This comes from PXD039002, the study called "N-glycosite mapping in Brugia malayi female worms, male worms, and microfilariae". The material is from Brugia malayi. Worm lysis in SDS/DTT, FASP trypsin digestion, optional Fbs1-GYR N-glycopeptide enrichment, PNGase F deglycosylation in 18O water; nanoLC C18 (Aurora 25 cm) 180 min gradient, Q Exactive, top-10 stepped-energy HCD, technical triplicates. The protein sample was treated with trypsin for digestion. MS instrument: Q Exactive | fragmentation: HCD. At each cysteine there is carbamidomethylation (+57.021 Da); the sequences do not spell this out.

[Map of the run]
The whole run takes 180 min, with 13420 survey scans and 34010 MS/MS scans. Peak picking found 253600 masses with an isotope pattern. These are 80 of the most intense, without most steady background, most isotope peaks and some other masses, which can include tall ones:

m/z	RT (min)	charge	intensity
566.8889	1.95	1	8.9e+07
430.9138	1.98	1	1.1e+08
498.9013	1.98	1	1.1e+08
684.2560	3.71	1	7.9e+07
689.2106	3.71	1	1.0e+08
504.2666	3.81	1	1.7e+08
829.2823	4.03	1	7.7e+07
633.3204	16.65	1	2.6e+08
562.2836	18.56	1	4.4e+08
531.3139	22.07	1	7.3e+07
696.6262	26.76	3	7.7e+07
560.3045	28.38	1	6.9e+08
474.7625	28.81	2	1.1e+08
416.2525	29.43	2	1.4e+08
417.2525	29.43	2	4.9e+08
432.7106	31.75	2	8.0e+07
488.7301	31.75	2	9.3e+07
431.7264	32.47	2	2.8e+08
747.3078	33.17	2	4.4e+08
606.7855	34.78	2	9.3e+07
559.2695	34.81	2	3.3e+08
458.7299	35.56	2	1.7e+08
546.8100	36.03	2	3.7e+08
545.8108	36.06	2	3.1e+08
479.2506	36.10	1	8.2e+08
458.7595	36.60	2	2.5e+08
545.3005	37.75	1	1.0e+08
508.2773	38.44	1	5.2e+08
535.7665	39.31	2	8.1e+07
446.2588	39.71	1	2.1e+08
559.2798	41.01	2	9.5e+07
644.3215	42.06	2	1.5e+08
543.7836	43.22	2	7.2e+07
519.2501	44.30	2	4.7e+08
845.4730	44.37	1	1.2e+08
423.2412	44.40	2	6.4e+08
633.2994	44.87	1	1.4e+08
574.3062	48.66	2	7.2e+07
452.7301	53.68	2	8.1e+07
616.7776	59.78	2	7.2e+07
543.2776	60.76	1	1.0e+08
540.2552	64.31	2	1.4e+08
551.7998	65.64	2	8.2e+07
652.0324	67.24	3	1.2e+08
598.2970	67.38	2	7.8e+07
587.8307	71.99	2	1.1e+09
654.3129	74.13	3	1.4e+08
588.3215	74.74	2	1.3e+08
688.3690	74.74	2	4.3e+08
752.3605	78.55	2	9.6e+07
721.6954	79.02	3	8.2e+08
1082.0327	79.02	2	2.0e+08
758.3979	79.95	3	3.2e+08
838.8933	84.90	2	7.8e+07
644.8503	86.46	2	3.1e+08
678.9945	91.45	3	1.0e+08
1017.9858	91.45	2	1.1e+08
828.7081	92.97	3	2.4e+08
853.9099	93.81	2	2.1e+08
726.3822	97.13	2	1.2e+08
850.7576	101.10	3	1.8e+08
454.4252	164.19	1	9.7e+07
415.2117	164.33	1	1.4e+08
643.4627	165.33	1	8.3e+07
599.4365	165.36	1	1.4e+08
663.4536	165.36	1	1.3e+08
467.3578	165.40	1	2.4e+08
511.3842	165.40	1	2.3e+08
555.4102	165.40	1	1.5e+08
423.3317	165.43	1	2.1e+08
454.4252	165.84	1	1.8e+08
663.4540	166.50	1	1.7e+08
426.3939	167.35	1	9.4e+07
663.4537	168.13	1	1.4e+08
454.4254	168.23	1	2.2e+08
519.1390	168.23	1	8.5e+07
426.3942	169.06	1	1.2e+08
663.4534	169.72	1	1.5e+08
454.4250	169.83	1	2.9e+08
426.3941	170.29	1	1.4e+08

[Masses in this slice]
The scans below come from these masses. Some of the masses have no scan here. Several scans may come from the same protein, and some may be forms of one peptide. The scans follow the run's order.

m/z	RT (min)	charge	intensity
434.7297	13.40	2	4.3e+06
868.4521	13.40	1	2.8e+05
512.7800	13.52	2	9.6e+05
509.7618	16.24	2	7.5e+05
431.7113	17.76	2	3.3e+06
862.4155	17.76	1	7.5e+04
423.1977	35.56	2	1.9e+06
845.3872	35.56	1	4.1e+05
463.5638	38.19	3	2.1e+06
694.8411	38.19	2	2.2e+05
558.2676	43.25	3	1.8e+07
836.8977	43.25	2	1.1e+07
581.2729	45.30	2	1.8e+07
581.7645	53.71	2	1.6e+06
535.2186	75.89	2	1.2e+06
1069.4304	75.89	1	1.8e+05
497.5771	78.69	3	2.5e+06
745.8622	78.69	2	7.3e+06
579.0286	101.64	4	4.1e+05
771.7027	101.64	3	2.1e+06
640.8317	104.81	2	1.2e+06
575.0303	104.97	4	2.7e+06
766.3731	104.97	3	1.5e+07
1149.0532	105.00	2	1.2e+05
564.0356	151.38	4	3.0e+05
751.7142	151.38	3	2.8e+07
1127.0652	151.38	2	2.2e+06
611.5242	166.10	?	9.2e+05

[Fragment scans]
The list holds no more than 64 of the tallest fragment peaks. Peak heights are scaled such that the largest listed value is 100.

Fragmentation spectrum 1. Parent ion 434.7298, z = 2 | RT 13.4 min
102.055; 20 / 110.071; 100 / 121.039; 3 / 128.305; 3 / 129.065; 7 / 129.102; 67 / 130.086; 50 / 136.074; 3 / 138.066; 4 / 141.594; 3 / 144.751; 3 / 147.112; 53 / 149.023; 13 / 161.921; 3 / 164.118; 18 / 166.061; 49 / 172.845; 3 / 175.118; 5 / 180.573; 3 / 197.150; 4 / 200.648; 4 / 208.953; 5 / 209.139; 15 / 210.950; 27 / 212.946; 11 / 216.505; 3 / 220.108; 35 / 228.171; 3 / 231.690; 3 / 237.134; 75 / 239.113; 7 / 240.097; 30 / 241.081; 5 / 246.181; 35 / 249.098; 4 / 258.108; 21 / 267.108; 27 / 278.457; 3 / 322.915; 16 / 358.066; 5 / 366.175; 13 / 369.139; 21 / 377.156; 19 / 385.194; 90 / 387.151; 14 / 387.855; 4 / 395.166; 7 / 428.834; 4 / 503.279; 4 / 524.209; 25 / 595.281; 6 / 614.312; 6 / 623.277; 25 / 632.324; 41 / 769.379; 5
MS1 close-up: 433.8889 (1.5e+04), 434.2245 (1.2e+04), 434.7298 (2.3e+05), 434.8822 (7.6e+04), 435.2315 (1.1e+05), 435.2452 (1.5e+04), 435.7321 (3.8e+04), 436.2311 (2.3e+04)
Top candidate: VHEQEVK
Match probability: 0.99
Protein: BMA-IFB-1, isoform b (bma-ifb-1, A0A0J9XVJ6)
Interpreted peaks: y1 = 147.11 | y2 = 246.18 | y4 = 503.28 | y5 = 632.32 | y6 = 769.38 | y6^2 = 385.19 | b2 = 237.13 | b3 = 366.18 | b5 = 623.28 | y1-H2O = 129.10 | y1-NH3 = 130.09 | y2-H2O = 228.17 | y5-H2O = 614.31 | a2 = 209.14 | a5 = 595.28 | internal-HE-CO = 239.11 | internal-EQ-H2O = 240.10 | internal-HE-H2O = 249.10 | internal-EQ = 258.11 | internal-HE = 267.11 | internal-EQE-H2O = 369.14 | internal-HEQ-H2O = 377.16 | internal-EQE = 387.15 | internal-HEQ = 395.17 | internal-HEQE = 524.21 | immonium E = 102.06 | immonium H = 110.07

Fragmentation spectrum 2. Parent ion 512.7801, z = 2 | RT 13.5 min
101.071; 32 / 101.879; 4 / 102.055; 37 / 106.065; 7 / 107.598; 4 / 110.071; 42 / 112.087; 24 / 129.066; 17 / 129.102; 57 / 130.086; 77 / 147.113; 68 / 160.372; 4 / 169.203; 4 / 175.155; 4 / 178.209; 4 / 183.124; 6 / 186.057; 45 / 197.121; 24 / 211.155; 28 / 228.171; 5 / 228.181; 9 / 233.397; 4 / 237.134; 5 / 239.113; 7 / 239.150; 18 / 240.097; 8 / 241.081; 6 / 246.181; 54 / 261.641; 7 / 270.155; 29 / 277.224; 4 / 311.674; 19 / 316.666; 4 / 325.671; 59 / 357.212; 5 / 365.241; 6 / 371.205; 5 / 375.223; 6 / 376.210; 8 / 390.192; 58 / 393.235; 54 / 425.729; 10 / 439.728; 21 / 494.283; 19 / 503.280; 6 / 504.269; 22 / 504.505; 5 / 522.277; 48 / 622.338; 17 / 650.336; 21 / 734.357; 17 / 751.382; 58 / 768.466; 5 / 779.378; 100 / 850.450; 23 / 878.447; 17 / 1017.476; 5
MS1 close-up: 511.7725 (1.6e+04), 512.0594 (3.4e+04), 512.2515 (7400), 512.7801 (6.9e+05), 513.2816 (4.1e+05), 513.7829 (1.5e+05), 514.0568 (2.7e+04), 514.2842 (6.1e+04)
Relative to scan 1, this peptide measures about 156.10 Da heavier. Shared peaks include scan 1's y1, y2 and y4. Shifted by that mass: that scan's b2 to 393.24 (b3 here), b3 to 522.28 (b4 here), b5 to 779.38 (b6 here).
Top candidate: RVHEQEVK
Match probability: 0.98
Protein: BMA-IFB-1, isoform b (bma-ifb-1, A0A0J9XVJ6)
Interpreted peaks: y1 = 147.11 | y2 = 246.18 | y3 = 375.22 | y4 = 503.28 | y5^2 = 316.67 | b3 = 393.24 | b4 = 522.28 | b4^2 = 261.64 | b5 = 650.34 | b5^2 = 325.67 | b6 = 779.38 | b6^2 = 390.19 | b7 = 878.45 | b7^2 = 439.73 | y1-H2O = 129.10 | y1-NH3 = 130.09 | y2-H2O = 228.17 | y3-H2O = 357.21 | y7-H2O^2 = 425.73 | b2-NH3 = 239.15 | b3-NH3 = 376.21 | a2 = 228.18 | a3 = 365.24 | a4 = 494.28 | a5 = 622.34 | a6 = 751.38 | a7 = 850.45 | p-NH3^2 = 504.27 | internal-VH = 237.13 | immonium Q = 101.07 | immonium E = 102.06 | immonium H = 110.07 | immonium R-NH3 = 112.09

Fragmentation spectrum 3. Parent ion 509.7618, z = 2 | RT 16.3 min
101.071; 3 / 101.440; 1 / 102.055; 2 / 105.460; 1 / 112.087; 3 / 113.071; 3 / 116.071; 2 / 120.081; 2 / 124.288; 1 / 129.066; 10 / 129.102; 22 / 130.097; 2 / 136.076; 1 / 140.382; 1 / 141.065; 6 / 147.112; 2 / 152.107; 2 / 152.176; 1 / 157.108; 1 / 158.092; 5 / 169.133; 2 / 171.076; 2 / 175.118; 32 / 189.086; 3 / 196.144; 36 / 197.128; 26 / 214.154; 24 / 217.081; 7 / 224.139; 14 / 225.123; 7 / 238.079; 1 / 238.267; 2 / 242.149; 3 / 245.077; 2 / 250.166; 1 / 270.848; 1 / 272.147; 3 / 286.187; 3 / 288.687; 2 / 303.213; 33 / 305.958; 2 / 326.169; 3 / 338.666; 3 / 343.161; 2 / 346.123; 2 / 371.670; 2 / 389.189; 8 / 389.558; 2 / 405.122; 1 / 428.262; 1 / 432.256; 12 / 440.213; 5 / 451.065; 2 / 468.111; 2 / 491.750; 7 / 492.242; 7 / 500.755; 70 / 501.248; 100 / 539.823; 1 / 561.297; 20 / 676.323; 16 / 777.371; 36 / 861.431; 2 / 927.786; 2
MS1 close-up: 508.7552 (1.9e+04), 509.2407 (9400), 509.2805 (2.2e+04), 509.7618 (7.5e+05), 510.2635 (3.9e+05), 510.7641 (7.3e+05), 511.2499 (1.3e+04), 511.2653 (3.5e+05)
Top candidate: QLTDEEKR
Match probability: 0.99
Protein: BMA-IFB-1, isoform b (bma-ifb-1, A0A0J9XVJ6)
Interpreted peaks: y1 = 175.12 | y2 = 303.21 | y3 = 432.26 | y4 = 561.30 | y5 = 676.32 | y5^2 = 338.67 | y6 = 777.37 | y6^2 = 389.19 | b2 = 242.15 | y1-H2O = 157.11 | y1-NH3 = 158.09 | y2-NH3 = 286.19 | y4-H2O^2 = 272.15 | b2-H2O = 224.14 | b2-NH3 = 225.12 | b3-NH3 = 326.17 | b4-H2O = 440.21 | a1 = 101.07 | a2 = 214.15 | p-H2O^2 = 500.76 | p-NH3^2 = 501.25 | internal-TD-CO = 189.09 | internal-TD = 217.08 | internal-DE = 245.08 | internal-TDE = 346.12 | immonium E = 102.06 | immonium R-NH3 = 112.09

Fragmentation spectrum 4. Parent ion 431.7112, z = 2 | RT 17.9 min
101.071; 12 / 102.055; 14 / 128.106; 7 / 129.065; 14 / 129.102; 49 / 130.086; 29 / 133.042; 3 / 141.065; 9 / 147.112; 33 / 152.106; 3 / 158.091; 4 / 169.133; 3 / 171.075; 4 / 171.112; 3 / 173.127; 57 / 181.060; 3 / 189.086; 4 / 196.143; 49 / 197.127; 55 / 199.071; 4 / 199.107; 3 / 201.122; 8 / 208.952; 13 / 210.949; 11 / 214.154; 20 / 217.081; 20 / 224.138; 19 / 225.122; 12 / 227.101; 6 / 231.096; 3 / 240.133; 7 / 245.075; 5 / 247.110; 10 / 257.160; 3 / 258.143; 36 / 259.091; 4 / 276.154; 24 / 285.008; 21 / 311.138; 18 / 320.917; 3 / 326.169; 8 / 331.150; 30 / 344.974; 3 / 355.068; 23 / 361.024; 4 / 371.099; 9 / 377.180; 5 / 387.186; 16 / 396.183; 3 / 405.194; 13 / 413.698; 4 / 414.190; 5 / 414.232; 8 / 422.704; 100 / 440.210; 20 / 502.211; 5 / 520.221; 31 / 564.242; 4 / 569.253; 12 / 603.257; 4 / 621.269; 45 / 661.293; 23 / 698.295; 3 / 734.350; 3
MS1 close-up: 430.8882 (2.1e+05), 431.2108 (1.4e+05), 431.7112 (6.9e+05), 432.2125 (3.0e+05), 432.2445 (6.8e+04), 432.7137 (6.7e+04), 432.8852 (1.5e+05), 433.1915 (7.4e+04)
Against scan 3, the neutral mass is about 156.10 Da lighter. Shifted by that mass: scan 3's y2 to 147.11 (y1 here), y3 to 276.15 (y2 here), y4 to 405.19 (y3 here), y5 to 520.22 (y4 here), y6 to 621.27 (y5 here).
Top candidate: QLTDEEK
Match probability: 0.99
Protein: BMA-IFB-1, isoform b (bma-ifb-1, A0A0J9XVJ6)
Interpreted peaks: y1 = 147.11 | y2 = 276.15 | y3 = 405.19 | y4 = 520.22 | y5 = 621.27 | y5^2 = 311.14 | y6 = 734.35 | y1-H2O = 129.10 | y1-NH3 = 130.09 | y2-H2O = 258.14 | y3-H2O = 387.19 | y4-H2O = 502.21 | y5-H2O = 603.26 | b2-H2O = 224.14 | b2-NH3 = 225.12 | b3-NH3 = 326.17 | b4-H2O = 440.21 | b5-H2O = 569.25 | b6-H2O = 698.30 | a1 = 101.07 | a2 = 214.15 | p-H2O^2 = 422.70 | internal-TD-CO = 189.09 | internal-TD-H2O = 199.07 | internal-TD = 217.08 | internal-EE-CO = 231.10 | internal-DE = 245.08 | internal-EE = 259.09 | immonium E = 102.06

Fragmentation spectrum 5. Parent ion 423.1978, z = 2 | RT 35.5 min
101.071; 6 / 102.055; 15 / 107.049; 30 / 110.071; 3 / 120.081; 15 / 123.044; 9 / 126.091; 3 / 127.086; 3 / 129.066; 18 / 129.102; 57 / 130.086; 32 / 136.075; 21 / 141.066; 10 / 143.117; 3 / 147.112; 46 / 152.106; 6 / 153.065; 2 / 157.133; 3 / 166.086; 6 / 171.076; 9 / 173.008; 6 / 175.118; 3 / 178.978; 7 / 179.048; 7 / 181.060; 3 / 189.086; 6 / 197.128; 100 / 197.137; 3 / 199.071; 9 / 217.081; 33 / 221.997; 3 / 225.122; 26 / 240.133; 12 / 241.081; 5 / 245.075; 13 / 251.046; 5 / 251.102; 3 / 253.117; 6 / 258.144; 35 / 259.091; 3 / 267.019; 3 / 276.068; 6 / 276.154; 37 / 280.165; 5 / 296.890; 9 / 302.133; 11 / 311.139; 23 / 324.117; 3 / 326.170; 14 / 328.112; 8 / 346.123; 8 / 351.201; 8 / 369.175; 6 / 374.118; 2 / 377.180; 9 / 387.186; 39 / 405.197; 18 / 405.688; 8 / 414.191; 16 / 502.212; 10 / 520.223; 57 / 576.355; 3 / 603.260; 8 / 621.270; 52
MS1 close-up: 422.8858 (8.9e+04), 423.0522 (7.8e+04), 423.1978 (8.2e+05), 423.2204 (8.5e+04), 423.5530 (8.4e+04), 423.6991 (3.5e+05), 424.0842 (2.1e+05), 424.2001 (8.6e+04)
Compared with scan 4, this peptide measures about 17.03 Da lighter. Recurring here: that scan's y1, y2, y3, y4, y5 and y5^2.
Top candidate: [-17.0265]-QLTDEEK
Match probability: 0.99
Protein: BMA-IFB-1, isoform b (bma-ifb-1, A0A0J9XVJ6)
Interpreted peaks: y1 = 147.11 | y2 = 276.15 | y3 = 405.20 | y4 = 520.22 | y5 = 621.27 | y5^2 = 311.14 | b2 = 225.12 | b3 = 326.17 | y1-H2O = 129.10 | y1-NH3 = 130.09 | y2-H2O = 258.14 | y3-H2O = 387.19 | y4-H2O = 502.21 | y5-H2O = 603.26 | y5-H2O^2 = 302.13 | a2 = 197.13 | p-H2O^2 = 414.19 | internal-TD-CO = 189.09 | internal-TD-H2O = 199.07 | internal-TD = 217.08 | internal-EE-H2O = 241.08 | internal-DE = 245.08 | internal-EE = 259.09 | internal-TDE-H2O = 328.11 | internal-TDE = 346.12 | internal-DEE = 374.12 | immonium Q = 101.07 | immonium E = 102.06

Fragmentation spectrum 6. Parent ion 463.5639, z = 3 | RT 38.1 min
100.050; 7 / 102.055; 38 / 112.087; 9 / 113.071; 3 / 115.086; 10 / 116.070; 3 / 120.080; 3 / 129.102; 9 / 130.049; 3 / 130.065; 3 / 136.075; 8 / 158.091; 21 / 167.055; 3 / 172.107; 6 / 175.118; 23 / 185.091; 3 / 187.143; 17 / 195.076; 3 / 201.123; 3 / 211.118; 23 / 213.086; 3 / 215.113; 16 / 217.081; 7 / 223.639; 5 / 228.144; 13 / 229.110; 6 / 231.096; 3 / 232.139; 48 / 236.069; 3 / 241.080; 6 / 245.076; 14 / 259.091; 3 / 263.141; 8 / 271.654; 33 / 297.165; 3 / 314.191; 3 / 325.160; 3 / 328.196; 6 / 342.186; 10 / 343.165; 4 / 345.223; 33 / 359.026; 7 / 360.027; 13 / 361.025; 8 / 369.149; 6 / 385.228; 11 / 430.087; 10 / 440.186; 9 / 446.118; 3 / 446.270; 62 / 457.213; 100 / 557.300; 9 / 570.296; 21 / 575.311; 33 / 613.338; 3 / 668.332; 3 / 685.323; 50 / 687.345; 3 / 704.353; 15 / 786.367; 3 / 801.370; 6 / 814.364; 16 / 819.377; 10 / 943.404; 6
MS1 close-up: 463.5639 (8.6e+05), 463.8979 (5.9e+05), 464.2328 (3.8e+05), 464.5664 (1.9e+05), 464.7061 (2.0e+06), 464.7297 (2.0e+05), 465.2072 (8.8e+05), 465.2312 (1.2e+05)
Top candidate: ARNDLDEETLGR
Match probability: 0.99
Protein: BMA-IFB-1, isoform b (bma-ifb-1, A0A0J9XVJ6)
Interpreted peaks: y1 = 175.12 | y2 = 232.14 | y3 = 345.22 | y4 = 446.27 | y4^2 = 223.64 | y5 = 575.31 | y6 = 704.35 | y7 = 819.38 | b2 = 228.14 | b3 = 342.19 | b4 = 457.21 | b4^2 = 229.11 | b5 = 570.30 | b6 = 685.32 | b6^2 = 343.17 | b7 = 814.36 | b8 = 943.40 | y1-NH3 = 158.09 | y2-NH3 = 215.11 | y3-NH3 = 328.20 | y5-H2O = 557.30 | y7-H2O = 801.37 | b2-NH3 = 211.12 | b3-NH3 = 325.16 | b4-NH3 = 440.19 | a3 = 314.19 | a7 = 786.37 | internal-ET-H2O = 213.09 | internal-DE-CO = 217.08 | internal-ET = 231.10 | internal-EE-H2O = 241.08 | internal-DE = 245.08 | internal-EE = 259.09 | immonium E = 102.06 | immonium R-NH3 = 112.09

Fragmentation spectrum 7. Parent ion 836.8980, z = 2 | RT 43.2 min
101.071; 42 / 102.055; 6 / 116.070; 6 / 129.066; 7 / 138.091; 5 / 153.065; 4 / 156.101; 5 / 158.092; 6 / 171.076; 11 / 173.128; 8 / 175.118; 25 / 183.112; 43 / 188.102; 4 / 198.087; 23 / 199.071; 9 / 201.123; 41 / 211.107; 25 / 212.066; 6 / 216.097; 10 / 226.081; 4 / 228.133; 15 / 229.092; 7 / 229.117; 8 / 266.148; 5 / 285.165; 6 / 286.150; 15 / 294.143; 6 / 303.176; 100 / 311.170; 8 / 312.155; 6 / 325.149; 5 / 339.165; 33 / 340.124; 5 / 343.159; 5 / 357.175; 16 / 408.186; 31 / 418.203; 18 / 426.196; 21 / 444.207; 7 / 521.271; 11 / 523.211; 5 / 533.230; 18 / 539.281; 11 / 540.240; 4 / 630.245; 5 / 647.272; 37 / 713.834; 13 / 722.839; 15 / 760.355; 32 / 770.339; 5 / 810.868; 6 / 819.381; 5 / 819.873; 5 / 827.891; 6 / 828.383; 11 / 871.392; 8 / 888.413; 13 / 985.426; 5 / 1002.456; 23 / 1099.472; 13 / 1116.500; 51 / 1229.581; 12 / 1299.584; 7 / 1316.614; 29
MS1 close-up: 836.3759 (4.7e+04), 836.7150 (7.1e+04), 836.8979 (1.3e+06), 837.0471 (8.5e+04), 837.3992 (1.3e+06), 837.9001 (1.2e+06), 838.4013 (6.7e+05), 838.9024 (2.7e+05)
Top candidate: EVQSLNNQLNDDQR
Match probability: 0.99
Protein: BMA-IFB-1, isoform b (bma-ifb-1, A0A0J9XVJ6)
Interpreted peaks: y1 = 175.12 | y2 = 303.18 | y3 = 418.20 | y4 = 533.23 | y5 = 647.27 | y6 = 760.36 | y7 = 888.41 | y8 = 1002.46 | y9 = 1116.50 | y10 = 1229.58 | y11 = 1316.61 | y12^2 = 722.84 | b2 = 229.12 | b3 = 357.18 | b4 = 444.21 | y1-NH3 = 158.09 | y2-H2O = 285.17 | y2-NH3 = 286.15 | y5-NH3 = 630.25 | y7-NH3 = 871.39 | y8-NH3 = 985.43 | y9-NH3 = 1099.47 | y11-NH3 = 1299.58 | y12-H2O^2 = 713.83 | b2-H2O = 211.11 | b3-H2O = 339.17 | b4-H2O = 426.20 | b5-H2O = 539.28 | a1 = 102.06 | a2 = 201.12 | p-H2O^2 = 827.89 | p-NH3^2 = 828.38 | internal-QS-CO = 188.10 | internal-QS-H2O = 198.09 | internal-QS = 216.10 | internal-VQ = 228.13 | internal-NN = 229.09 | internal-LND = 343.16 | immonium Q = 101.07

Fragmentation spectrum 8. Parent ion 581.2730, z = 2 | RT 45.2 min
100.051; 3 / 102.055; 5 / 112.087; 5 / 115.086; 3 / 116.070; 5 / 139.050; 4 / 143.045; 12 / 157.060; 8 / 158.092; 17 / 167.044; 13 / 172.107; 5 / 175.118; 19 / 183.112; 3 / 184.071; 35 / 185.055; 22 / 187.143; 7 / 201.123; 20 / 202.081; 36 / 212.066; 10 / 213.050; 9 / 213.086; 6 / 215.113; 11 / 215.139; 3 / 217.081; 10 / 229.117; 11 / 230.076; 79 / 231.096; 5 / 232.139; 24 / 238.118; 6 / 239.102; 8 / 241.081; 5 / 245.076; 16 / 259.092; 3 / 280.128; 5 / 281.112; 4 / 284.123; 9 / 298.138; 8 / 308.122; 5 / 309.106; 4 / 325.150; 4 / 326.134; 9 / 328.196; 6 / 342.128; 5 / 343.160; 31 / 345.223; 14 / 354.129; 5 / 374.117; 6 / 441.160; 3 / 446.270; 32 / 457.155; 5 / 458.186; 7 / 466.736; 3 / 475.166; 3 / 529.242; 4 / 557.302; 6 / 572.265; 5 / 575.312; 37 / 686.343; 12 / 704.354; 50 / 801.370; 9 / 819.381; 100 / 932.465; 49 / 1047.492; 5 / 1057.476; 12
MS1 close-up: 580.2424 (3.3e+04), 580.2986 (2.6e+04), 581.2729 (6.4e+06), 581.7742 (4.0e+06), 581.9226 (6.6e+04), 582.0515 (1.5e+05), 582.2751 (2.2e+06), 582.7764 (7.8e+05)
Against scan 6, this peptide measures about 227.14 Da lighter. Recurring here: scan 6's y1, y2, y3, y4, y5, y6 and y7. Shifted by that mass: scan 6's b4 to 230.08 (b2 here), b5 to 343.16 (b3 here), b6 to 458.19 (b4 here).
Top candidate: NDLDEETLGR
Match probability: 0.99
Protein: BMA-IFB-1, isoform b (bma-ifb-1, A0A0J9XVJ6)
Interpreted peaks: y1 = 175.12 | y2 = 232.14 | y3 = 345.22 | y4 = 446.27 | y5 = 575.31 | y6 = 704.35 | y7 = 819.38 | y8 = 932.47 | y8^2 = 466.74 | y9 = 1047.49 | b2 = 230.08 | b3 = 343.16 | b4 = 458.19 | y1-NH3 = 158.09 | y2-NH3 = 215.11 | y3-NH3 = 328.20 | y5-H2O = 557.30 | y6-H2O = 686.34 | y7-H2O = 801.37 | b2-H2O = 212.07 | b2-NH3 = 213.05 | b3-H2O = 325.15 | b3-NH3 = 326.13 | b4-NH3 = 441.16 | a2 = 202.08 | p-H2O^2 = 572.27 | internal-TL-CO = 187.14 | internal-DL-CO = 201.12 | internal-ET-H2O = 213.09 | internal-TL = 215.14 | internal-DE-CO = 217.08 | internal-DL = 229.12 | internal-ET = 231.10 | internal-EE-H2O = 241.08 | internal-DE = 245.08 | internal-EE = 259.09 | internal-DEE = 374.12 | internal-DEET = 475.17 | immonium E = 102.06 | immonium R-NH3 = 112.09

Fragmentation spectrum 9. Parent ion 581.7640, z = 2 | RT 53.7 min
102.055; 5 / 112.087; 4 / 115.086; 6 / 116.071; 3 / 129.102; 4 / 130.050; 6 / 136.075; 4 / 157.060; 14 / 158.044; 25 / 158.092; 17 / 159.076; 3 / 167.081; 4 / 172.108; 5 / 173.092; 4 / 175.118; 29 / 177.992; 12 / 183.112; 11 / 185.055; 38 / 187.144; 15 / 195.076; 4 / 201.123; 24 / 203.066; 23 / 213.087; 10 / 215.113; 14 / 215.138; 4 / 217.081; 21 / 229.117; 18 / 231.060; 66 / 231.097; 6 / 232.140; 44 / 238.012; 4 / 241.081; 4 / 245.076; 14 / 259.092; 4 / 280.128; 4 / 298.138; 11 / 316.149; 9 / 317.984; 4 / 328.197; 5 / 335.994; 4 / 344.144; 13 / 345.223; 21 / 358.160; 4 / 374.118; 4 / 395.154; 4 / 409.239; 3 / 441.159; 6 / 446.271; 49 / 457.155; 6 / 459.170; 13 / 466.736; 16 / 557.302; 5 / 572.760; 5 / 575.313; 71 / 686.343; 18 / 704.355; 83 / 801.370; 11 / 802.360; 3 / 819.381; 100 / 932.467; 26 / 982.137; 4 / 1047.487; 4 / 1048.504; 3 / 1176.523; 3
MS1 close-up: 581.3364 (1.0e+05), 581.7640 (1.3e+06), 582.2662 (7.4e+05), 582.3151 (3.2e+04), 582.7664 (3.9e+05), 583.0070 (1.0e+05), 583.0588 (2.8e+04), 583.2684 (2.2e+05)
Relative to scan 8, the neutral mass is about 0.98 Da heavier. Recurring here: scan 8's y3, y4, y5, y6, y7, y8, y8^2 and y9. Shifted by that mass: scan 8's b2 to 231.06, b3 to 344.14, b4 to 459.17.
Top candidate: N[+0.9840]DLDEETLGR
Match probability: 0.99
Protein: BMA-IFB-1, isoform b (bma-ifb-1, A0A0J9XVJ6)
Interpreted peaks: y1 = 175.12 | y2 = 232.14 | y3 = 345.22 | y4 = 446.27 | y5 = 575.31 | y6 = 704.36 | y7 = 819.38 | y8 = 932.47 | y8^2 = 466.74 | y9 = 1047.49 | b2 = 231.06 | b3 = 344.14 | b4 = 459.17 | y1-NH3 = 158.09 | y2-NH3 = 215.11 | y3-NH3 = 328.20 | y5-H2O = 557.30 | y6-H2O = 686.34 | y7-H2O = 801.37 | y7-NH3 = 802.36 | b4-H2O = 441.16 | a2 = 203.07 | a3 = 316.15 | p-H2O^2 = 572.76 | internal-TL-CO = 187.14 | internal-DL-CO = 201.12 | internal-ET-H2O = 213.09 | internal-TL = 215.14 | internal-DE-CO = 217.08 | internal-DL = 229.12 | internal-ET = 231.10 | internal-EE-H2O = 241.08 | internal-DE = 245.08 | internal-EE = 259.09 | internal-LDE = 358.16 | internal-DEE = 374.12 | immonium E = 102.06 | immonium R-NH3 = 112.09

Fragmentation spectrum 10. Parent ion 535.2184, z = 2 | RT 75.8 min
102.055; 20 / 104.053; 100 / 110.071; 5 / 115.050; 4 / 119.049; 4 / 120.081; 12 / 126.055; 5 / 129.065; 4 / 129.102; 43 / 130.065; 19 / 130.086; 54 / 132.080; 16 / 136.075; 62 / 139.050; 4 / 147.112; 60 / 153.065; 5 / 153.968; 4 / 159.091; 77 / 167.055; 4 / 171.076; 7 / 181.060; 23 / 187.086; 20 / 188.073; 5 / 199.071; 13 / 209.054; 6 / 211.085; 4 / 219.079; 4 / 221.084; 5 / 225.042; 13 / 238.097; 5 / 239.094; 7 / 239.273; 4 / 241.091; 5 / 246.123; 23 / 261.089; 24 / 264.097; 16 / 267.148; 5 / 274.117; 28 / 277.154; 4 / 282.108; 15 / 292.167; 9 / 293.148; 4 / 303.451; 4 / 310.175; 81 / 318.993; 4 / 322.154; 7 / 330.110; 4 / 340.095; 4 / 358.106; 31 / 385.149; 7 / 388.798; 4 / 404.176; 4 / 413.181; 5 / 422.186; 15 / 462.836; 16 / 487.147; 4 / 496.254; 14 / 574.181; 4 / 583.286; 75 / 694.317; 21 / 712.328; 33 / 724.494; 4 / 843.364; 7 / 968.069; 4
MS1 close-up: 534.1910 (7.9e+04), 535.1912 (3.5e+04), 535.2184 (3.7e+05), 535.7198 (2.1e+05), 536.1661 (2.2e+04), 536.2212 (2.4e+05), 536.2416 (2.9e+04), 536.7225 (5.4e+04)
Top candidate: [-17.0265]-QDMESWYK
Match probability: 0.99
Protein: BMA-IFB-1, isoform b (bma-ifb-1, A0A0J9XVJ6)
Interpreted peaks: y1 = 147.11 | y2 = 310.18 | y3 = 496.25 | y4 = 583.29 | y5 = 712.33 | y6 = 843.36 | y6^2 = 422.19 | b3 = 358.11 | b4 = 487.15 | b5 = 574.18 | y1-H2O = 129.10 | y1-NH3 = 130.09 | y2-H2O = 292.17 | y2-NH3 = 293.15 | y5-H2O = 694.32 | y6-H2O^2 = 413.18 | b2-H2O = 209.05 | b3-H2O = 340.10 | a2 = 199.07 | a3 = 330.11 | internal-SW-CO = 246.12 | internal-ME = 261.09 | internal-SW = 274.12 | immonium E = 102.06 | immonium M = 104.05 | immonium Y = 136.08 | immonium W = 159.09

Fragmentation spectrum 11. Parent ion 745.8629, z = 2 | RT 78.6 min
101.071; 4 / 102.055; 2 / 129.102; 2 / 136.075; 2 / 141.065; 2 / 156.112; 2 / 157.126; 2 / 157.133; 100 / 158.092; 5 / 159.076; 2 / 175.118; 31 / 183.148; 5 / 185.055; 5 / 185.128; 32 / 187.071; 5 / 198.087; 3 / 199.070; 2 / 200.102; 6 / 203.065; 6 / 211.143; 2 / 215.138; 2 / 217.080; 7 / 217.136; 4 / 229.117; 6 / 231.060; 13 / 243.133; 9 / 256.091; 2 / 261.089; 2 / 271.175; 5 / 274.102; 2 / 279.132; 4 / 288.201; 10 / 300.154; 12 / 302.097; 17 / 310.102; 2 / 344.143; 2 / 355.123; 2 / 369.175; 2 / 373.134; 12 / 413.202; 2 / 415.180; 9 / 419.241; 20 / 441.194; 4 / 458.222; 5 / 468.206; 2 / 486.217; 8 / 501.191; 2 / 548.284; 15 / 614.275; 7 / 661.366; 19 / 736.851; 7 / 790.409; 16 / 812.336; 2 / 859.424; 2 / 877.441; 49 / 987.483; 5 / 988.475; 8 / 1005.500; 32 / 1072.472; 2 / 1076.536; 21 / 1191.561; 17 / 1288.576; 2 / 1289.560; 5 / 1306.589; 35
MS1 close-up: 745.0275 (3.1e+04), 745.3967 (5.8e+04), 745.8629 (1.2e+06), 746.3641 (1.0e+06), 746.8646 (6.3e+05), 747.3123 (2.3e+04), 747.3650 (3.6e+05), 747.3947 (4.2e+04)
Top candidate: AIDDAQSELEMLR
Match probability: 0.99
Protein: BMA-IFB-1, isoform b (bma-ifb-1, A0A0J9XVJ6)
Interpreted peaks: y1 = 175.12 | y2 = 288.20 | y3 = 419.24 | y4 = 548.28 | y5 = 661.37 | y6 = 790.41 | y7 = 877.44 | y8 = 1005.50 | y9 = 1076.54 | y10 = 1191.56 | y11 = 1306.59 | b2 = 185.13 | b3 = 300.15 | b4 = 415.18 | b5 = 486.22 | b6 = 614.28 | b10 = 1072.47 | y1-NH3 = 158.09 | y2-NH3 = 271.18 | y7-H2O = 859.42 | y8-H2O = 987.48 | y8-NH3 = 988.48 | y11-H2O = 1288.58 | y11-NH3 = 1289.56 | b5-H2O = 468.21 | b8-H2O = 812.34 | a2 = 157.13 | a5 = 458.22 | p-H2O^2 = 736.85 | internal-DA-CO = 159.08 | internal-DA = 187.07 | internal-SE-H2O = 199.07 | internal-AQ = 200.10 | internal-DD-CO = 203.07 | internal-EL-CO = 215.14 | internal-SE = 217.08 | internal-ID = 229.12 | internal-DD = 231.06 | internal-EL = 243.13 | internal-EM = 261.09 | internal-DDA = 302.10 | internal-IDD = 344.14 | immonium Q = 101.07 | immonium E = 102.06

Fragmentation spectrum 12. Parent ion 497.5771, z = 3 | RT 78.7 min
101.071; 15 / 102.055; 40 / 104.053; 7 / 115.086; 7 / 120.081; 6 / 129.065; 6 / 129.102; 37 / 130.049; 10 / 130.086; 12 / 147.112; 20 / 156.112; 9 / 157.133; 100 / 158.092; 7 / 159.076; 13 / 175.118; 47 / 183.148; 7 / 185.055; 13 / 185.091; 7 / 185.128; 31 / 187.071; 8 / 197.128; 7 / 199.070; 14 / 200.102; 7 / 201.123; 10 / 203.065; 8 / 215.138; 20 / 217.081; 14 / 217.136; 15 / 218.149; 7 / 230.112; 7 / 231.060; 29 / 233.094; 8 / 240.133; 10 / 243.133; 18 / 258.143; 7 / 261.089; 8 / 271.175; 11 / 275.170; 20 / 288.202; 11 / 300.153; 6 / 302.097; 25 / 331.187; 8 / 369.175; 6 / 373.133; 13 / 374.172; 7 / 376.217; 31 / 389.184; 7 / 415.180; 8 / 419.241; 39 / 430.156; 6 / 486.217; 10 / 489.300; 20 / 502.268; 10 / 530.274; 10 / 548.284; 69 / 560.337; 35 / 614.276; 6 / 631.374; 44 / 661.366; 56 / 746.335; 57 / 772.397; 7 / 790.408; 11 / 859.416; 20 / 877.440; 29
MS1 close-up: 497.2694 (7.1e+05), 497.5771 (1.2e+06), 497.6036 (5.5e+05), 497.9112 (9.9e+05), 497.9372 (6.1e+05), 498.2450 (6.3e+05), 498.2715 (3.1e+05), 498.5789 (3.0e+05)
The same neutral mass as scan 11, in a different charge state and at about the same time. Shared peaks include scan 11's b6, y1, y2, y3, y4, y5, y6 and y7.
Top candidate: AIDDAQSELEMLR
Match probability: 0.99
Protein: BMA-IFB-1, isoform b (bma-ifb-1, A0A0J9XVJ6)
Interpreted peaks: y1 = 175.12 | y2 = 288.20 | y3 = 419.24 | y4 = 548.28 | y5 = 661.37 | y5^2 = 331.19 | y6 = 790.41 | y7 = 877.44 | b2 = 185.13 | b3 = 300.15 | b4 = 415.18 | b5 = 486.22 | b6 = 614.28 | y1-NH3 = 158.09 | y2-NH3 = 271.18 | y4-H2O = 530.27 | y6-H2O = 772.40 | a2 = 157.13 | internal-DA-CO = 159.08 | internal-DA = 187.07 | internal-SE-H2O = 199.07 | internal-AQ = 200.10 | internal-DD-CO = 203.07 | internal-EL-CO = 215.14 | internal-SE = 217.08 | internal-DD = 231.06 | internal-EM-CO = 233.09 | internal-EL = 243.13 | internal-EM = 261.09 | internal-DDA = 302.10 | internal-LEM = 374.17 | internal-DDAQ = 430.16 | immonium Q = 101.07 | immonium E = 102.06 | immonium M = 104.05

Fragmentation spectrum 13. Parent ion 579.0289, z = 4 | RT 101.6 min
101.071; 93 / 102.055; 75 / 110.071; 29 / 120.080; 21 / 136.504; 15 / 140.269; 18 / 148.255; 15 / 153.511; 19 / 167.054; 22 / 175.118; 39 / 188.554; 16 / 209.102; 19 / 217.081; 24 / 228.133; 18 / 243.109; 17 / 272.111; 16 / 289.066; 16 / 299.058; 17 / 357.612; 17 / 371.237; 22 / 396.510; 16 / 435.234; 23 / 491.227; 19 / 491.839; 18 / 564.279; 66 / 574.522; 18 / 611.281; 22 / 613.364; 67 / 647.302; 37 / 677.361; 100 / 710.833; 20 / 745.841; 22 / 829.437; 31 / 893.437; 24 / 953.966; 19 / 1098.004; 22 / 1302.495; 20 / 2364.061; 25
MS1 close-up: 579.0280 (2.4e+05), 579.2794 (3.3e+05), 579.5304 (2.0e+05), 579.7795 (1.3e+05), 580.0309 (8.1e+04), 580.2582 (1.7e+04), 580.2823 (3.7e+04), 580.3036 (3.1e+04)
Top candidate: INQWQHAIDDAQSELEM[+15.9949]LR
Match probability: 0.90
Protein: BMA-IFB-1, isoform b (bma-ifb-1, A0A0J9XVJ6)
Interpreted peaks: y1 = 175.12 | y3 = 435.23 | y4 = 564.28 | y5 = 677.36 | y7 = 893.44 | b2 = 228.13 | b10^2 = 611.28 | b12^2 = 710.83 | y3-CH4SO = 371.24 | y5-CH4SO = 613.36 | y7-CH4SO = 829.44 | b13-NH3^2 = 745.84 | p-H2O^4 = 574.52 | immonium Q = 101.07 | immonium E = 102.06 | immonium H = 110.07

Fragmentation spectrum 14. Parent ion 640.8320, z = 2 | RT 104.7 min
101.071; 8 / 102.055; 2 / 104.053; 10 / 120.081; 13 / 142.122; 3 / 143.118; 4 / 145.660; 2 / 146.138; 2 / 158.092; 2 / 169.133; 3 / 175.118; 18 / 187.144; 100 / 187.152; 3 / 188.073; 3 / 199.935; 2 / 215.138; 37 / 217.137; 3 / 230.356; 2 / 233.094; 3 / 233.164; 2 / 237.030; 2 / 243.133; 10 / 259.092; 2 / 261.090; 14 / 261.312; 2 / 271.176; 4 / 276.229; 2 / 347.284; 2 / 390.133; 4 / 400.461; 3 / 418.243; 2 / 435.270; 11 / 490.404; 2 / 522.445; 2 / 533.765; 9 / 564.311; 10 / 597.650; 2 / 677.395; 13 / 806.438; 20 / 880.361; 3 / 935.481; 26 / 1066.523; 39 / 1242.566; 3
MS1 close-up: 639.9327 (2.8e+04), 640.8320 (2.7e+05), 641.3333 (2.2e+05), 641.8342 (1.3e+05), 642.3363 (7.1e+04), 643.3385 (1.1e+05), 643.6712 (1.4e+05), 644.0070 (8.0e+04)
Top candidate: TLMEELEFLR
Match probability: 0.99
Protein: BMA-IFB-1, isoform b (bma-ifb-1, A0A0J9XVJ6)
Interpreted peaks: y1 = 175.12 | y3 = 435.27 | y4 = 564.31 | y5 = 677.40 | y6 = 806.44 | y7 = 935.48 | y8 = 1066.52 | y8^2 = 533.77 | b2 = 215.14 | y1-NH3 = 158.09 | y2-NH3 = 271.18 | y3-NH3 = 418.24 | a2 = 187.14 | internal-ME-CO = 233.09 | internal-EL = 243.13 | internal-EE = 259.09 | internal-ME = 261.09 | internal-MEE = 390.13 | immonium E = 102.06 | immonium M = 104.05 | immonium F = 120.08

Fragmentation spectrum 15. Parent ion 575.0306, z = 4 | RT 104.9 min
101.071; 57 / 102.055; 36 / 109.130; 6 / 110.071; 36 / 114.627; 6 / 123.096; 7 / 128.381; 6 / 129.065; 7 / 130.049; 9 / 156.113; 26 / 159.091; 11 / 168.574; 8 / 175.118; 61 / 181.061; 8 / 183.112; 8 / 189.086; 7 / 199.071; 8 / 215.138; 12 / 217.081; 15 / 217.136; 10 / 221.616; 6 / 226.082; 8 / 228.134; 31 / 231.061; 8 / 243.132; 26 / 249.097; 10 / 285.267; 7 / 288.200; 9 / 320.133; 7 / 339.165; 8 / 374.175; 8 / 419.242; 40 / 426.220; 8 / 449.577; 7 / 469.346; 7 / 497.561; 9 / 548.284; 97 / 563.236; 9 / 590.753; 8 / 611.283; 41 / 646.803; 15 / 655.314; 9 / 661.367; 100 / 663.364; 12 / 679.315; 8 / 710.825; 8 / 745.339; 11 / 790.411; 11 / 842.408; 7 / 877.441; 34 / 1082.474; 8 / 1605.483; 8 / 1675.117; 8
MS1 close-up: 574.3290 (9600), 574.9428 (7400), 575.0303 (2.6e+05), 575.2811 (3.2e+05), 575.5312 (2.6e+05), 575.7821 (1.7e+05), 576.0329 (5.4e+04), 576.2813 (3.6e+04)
Compared with scan 13, this peptide measures about 15.99 Da lighter. The peaks in common include scan 13's b2, b10^2, b12^2 and y1. Moved by the same mass: that scan's y3 to 419.24, y4 to 548.28, y5 to 661.37, y7 to 877.44.
Top candidate: INQWQHAIDDAQSELEMLR
Match probability: 0.99
Protein: BMA-IFB-1, isoform b (bma-ifb-1, A0A0J9XVJ6)
Interpreted peaks: y1 = 175.12 | y2 = 288.20 | y3 = 419.24 | y4 = 548.28 | y5 = 661.37 | y6 = 790.41 | y7 = 877.44 | b2 = 228.13 | b10^2 = 611.28 | b11^2 = 646.80 | b12^2 = 710.83 | b3-NH3 = 339.17 | b13-H2O^2 = 745.34 | internal-SE-CO = 189.09 | internal-SE-H2O = 199.07 | internal-EL-CO = 215.14 | internal-SE = 217.08 | internal-DD = 231.06 | internal-EL = 243.13 | internal-LEM = 374.18 | immonium Q = 101.07 | immonium E = 102.06 | immonium H = 110.07 | immonium W = 159.09

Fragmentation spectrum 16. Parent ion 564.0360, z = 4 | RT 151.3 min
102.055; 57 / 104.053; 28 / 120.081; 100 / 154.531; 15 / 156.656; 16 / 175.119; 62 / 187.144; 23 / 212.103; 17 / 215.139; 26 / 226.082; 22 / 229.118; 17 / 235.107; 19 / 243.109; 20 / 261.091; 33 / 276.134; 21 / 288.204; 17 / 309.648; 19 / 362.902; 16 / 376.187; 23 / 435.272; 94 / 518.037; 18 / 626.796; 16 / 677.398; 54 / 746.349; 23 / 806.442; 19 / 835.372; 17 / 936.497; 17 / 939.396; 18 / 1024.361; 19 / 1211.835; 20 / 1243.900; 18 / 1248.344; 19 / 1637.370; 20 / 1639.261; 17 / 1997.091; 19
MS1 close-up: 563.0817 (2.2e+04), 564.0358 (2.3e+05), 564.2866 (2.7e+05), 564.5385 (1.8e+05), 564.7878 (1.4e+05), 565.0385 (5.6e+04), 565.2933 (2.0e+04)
Compared with scan 14, this peptide measures about 972.47 Da heavier. Recurring here: that scan's y1, y3, y5 and y6.
Top candidate: IDFQNQVQTLMEELEFLR
Match probability: 0.90
Protein: BMA-IFB-1, isoform b (bma-ifb-1, A0A0J9XVJ6)
Interpreted peaks: y1 = 175.12 | y2 = 288.20 | y3 = 435.27 | y5 = 677.40 | y6 = 806.44 | b2 = 229.12 | b3 = 376.19 | b6 = 746.35 | internal-TL-CO = 187.14 | internal-TL = 215.14 | internal-QN = 243.11 | internal-ME = 261.09 | internal-FQ = 276.13 | immonium E = 102.06 | immonium M = 104.05 | immonium F = 120.08

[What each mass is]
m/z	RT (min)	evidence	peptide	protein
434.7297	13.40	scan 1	VHEQEVK	bma-ifb-1
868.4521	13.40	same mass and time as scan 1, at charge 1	VHEQEVK	bma-ifb-1
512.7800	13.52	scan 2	RVHEQEVK	bma-ifb-1
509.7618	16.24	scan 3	QLTDEEKR	bma-ifb-1
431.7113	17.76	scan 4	QLTDEEK	bma-ifb-1
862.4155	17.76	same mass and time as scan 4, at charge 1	QLTDEEK	bma-ifb-1
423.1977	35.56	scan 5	[-17.0265]-QLTDEEK	bma-ifb-1
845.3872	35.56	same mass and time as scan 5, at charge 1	[-17.0265]-QLTDEEK	bma-ifb-1
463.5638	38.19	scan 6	ARNDLDEETLGR	bma-ifb-1
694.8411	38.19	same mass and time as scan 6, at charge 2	ARNDLDEETLGR	bma-ifb-1
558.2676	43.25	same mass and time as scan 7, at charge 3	EVQSLNNQLNDDQR	bma-ifb-1
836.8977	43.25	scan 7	EVQSLNNQLNDDQR	bma-ifb-1
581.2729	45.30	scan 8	NDLDEETLGR	bma-ifb-1
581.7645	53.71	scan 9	N[+0.9840]DLDEETLGR	bma-ifb-1
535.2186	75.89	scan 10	[-17.0265]-QDMESWYK	bma-ifb-1
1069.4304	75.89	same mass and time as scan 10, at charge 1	[-17.0265]-QDMESWYK	bma-ifb-1
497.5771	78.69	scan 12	AIDDAQSELEMLR	bma-ifb-1
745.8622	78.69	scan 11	AIDDAQSELEMLR	bma-ifb-1
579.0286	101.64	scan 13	INQWQHAIDDAQSELEM[+15.9949]LR	bma-ifb-1
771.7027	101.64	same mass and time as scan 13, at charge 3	INQWQHAIDDAQSELEM[+15.9949]LR	bma-ifb-1
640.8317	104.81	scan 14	TLMEELEFLR	bma-ifb-1
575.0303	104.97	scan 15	INQWQHAIDDAQSELEMLR	bma-ifb-1
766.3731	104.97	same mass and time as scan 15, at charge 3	INQWQHAIDDAQSELEMLR	bma-ifb-1
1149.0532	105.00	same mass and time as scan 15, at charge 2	INQWQHAIDDAQSELEMLR	bma-ifb-1
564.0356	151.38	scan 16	IDFQNQVQTLMEELEFLR	bma-ifb-1
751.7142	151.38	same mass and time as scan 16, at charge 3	IDFQNQVQTLMEELEFLR	bma-ifb-1
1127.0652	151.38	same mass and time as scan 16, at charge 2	IDFQNQVQTLMEELEFLR	bma-ifb-1
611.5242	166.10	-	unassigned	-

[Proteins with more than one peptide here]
- Scans 1, 2, 3, 4, 5, 6, 7, 8, 9, 10, 11, 12, 13, 14, 15 and 16: 12 peptides of BMA-IFB-1, isoform b (bma-ifb-1, A0A0J9XVJ6). These scans cover residues 186-204, 209-216, 231-268, 309-316 and 367-380 of its 591 residues.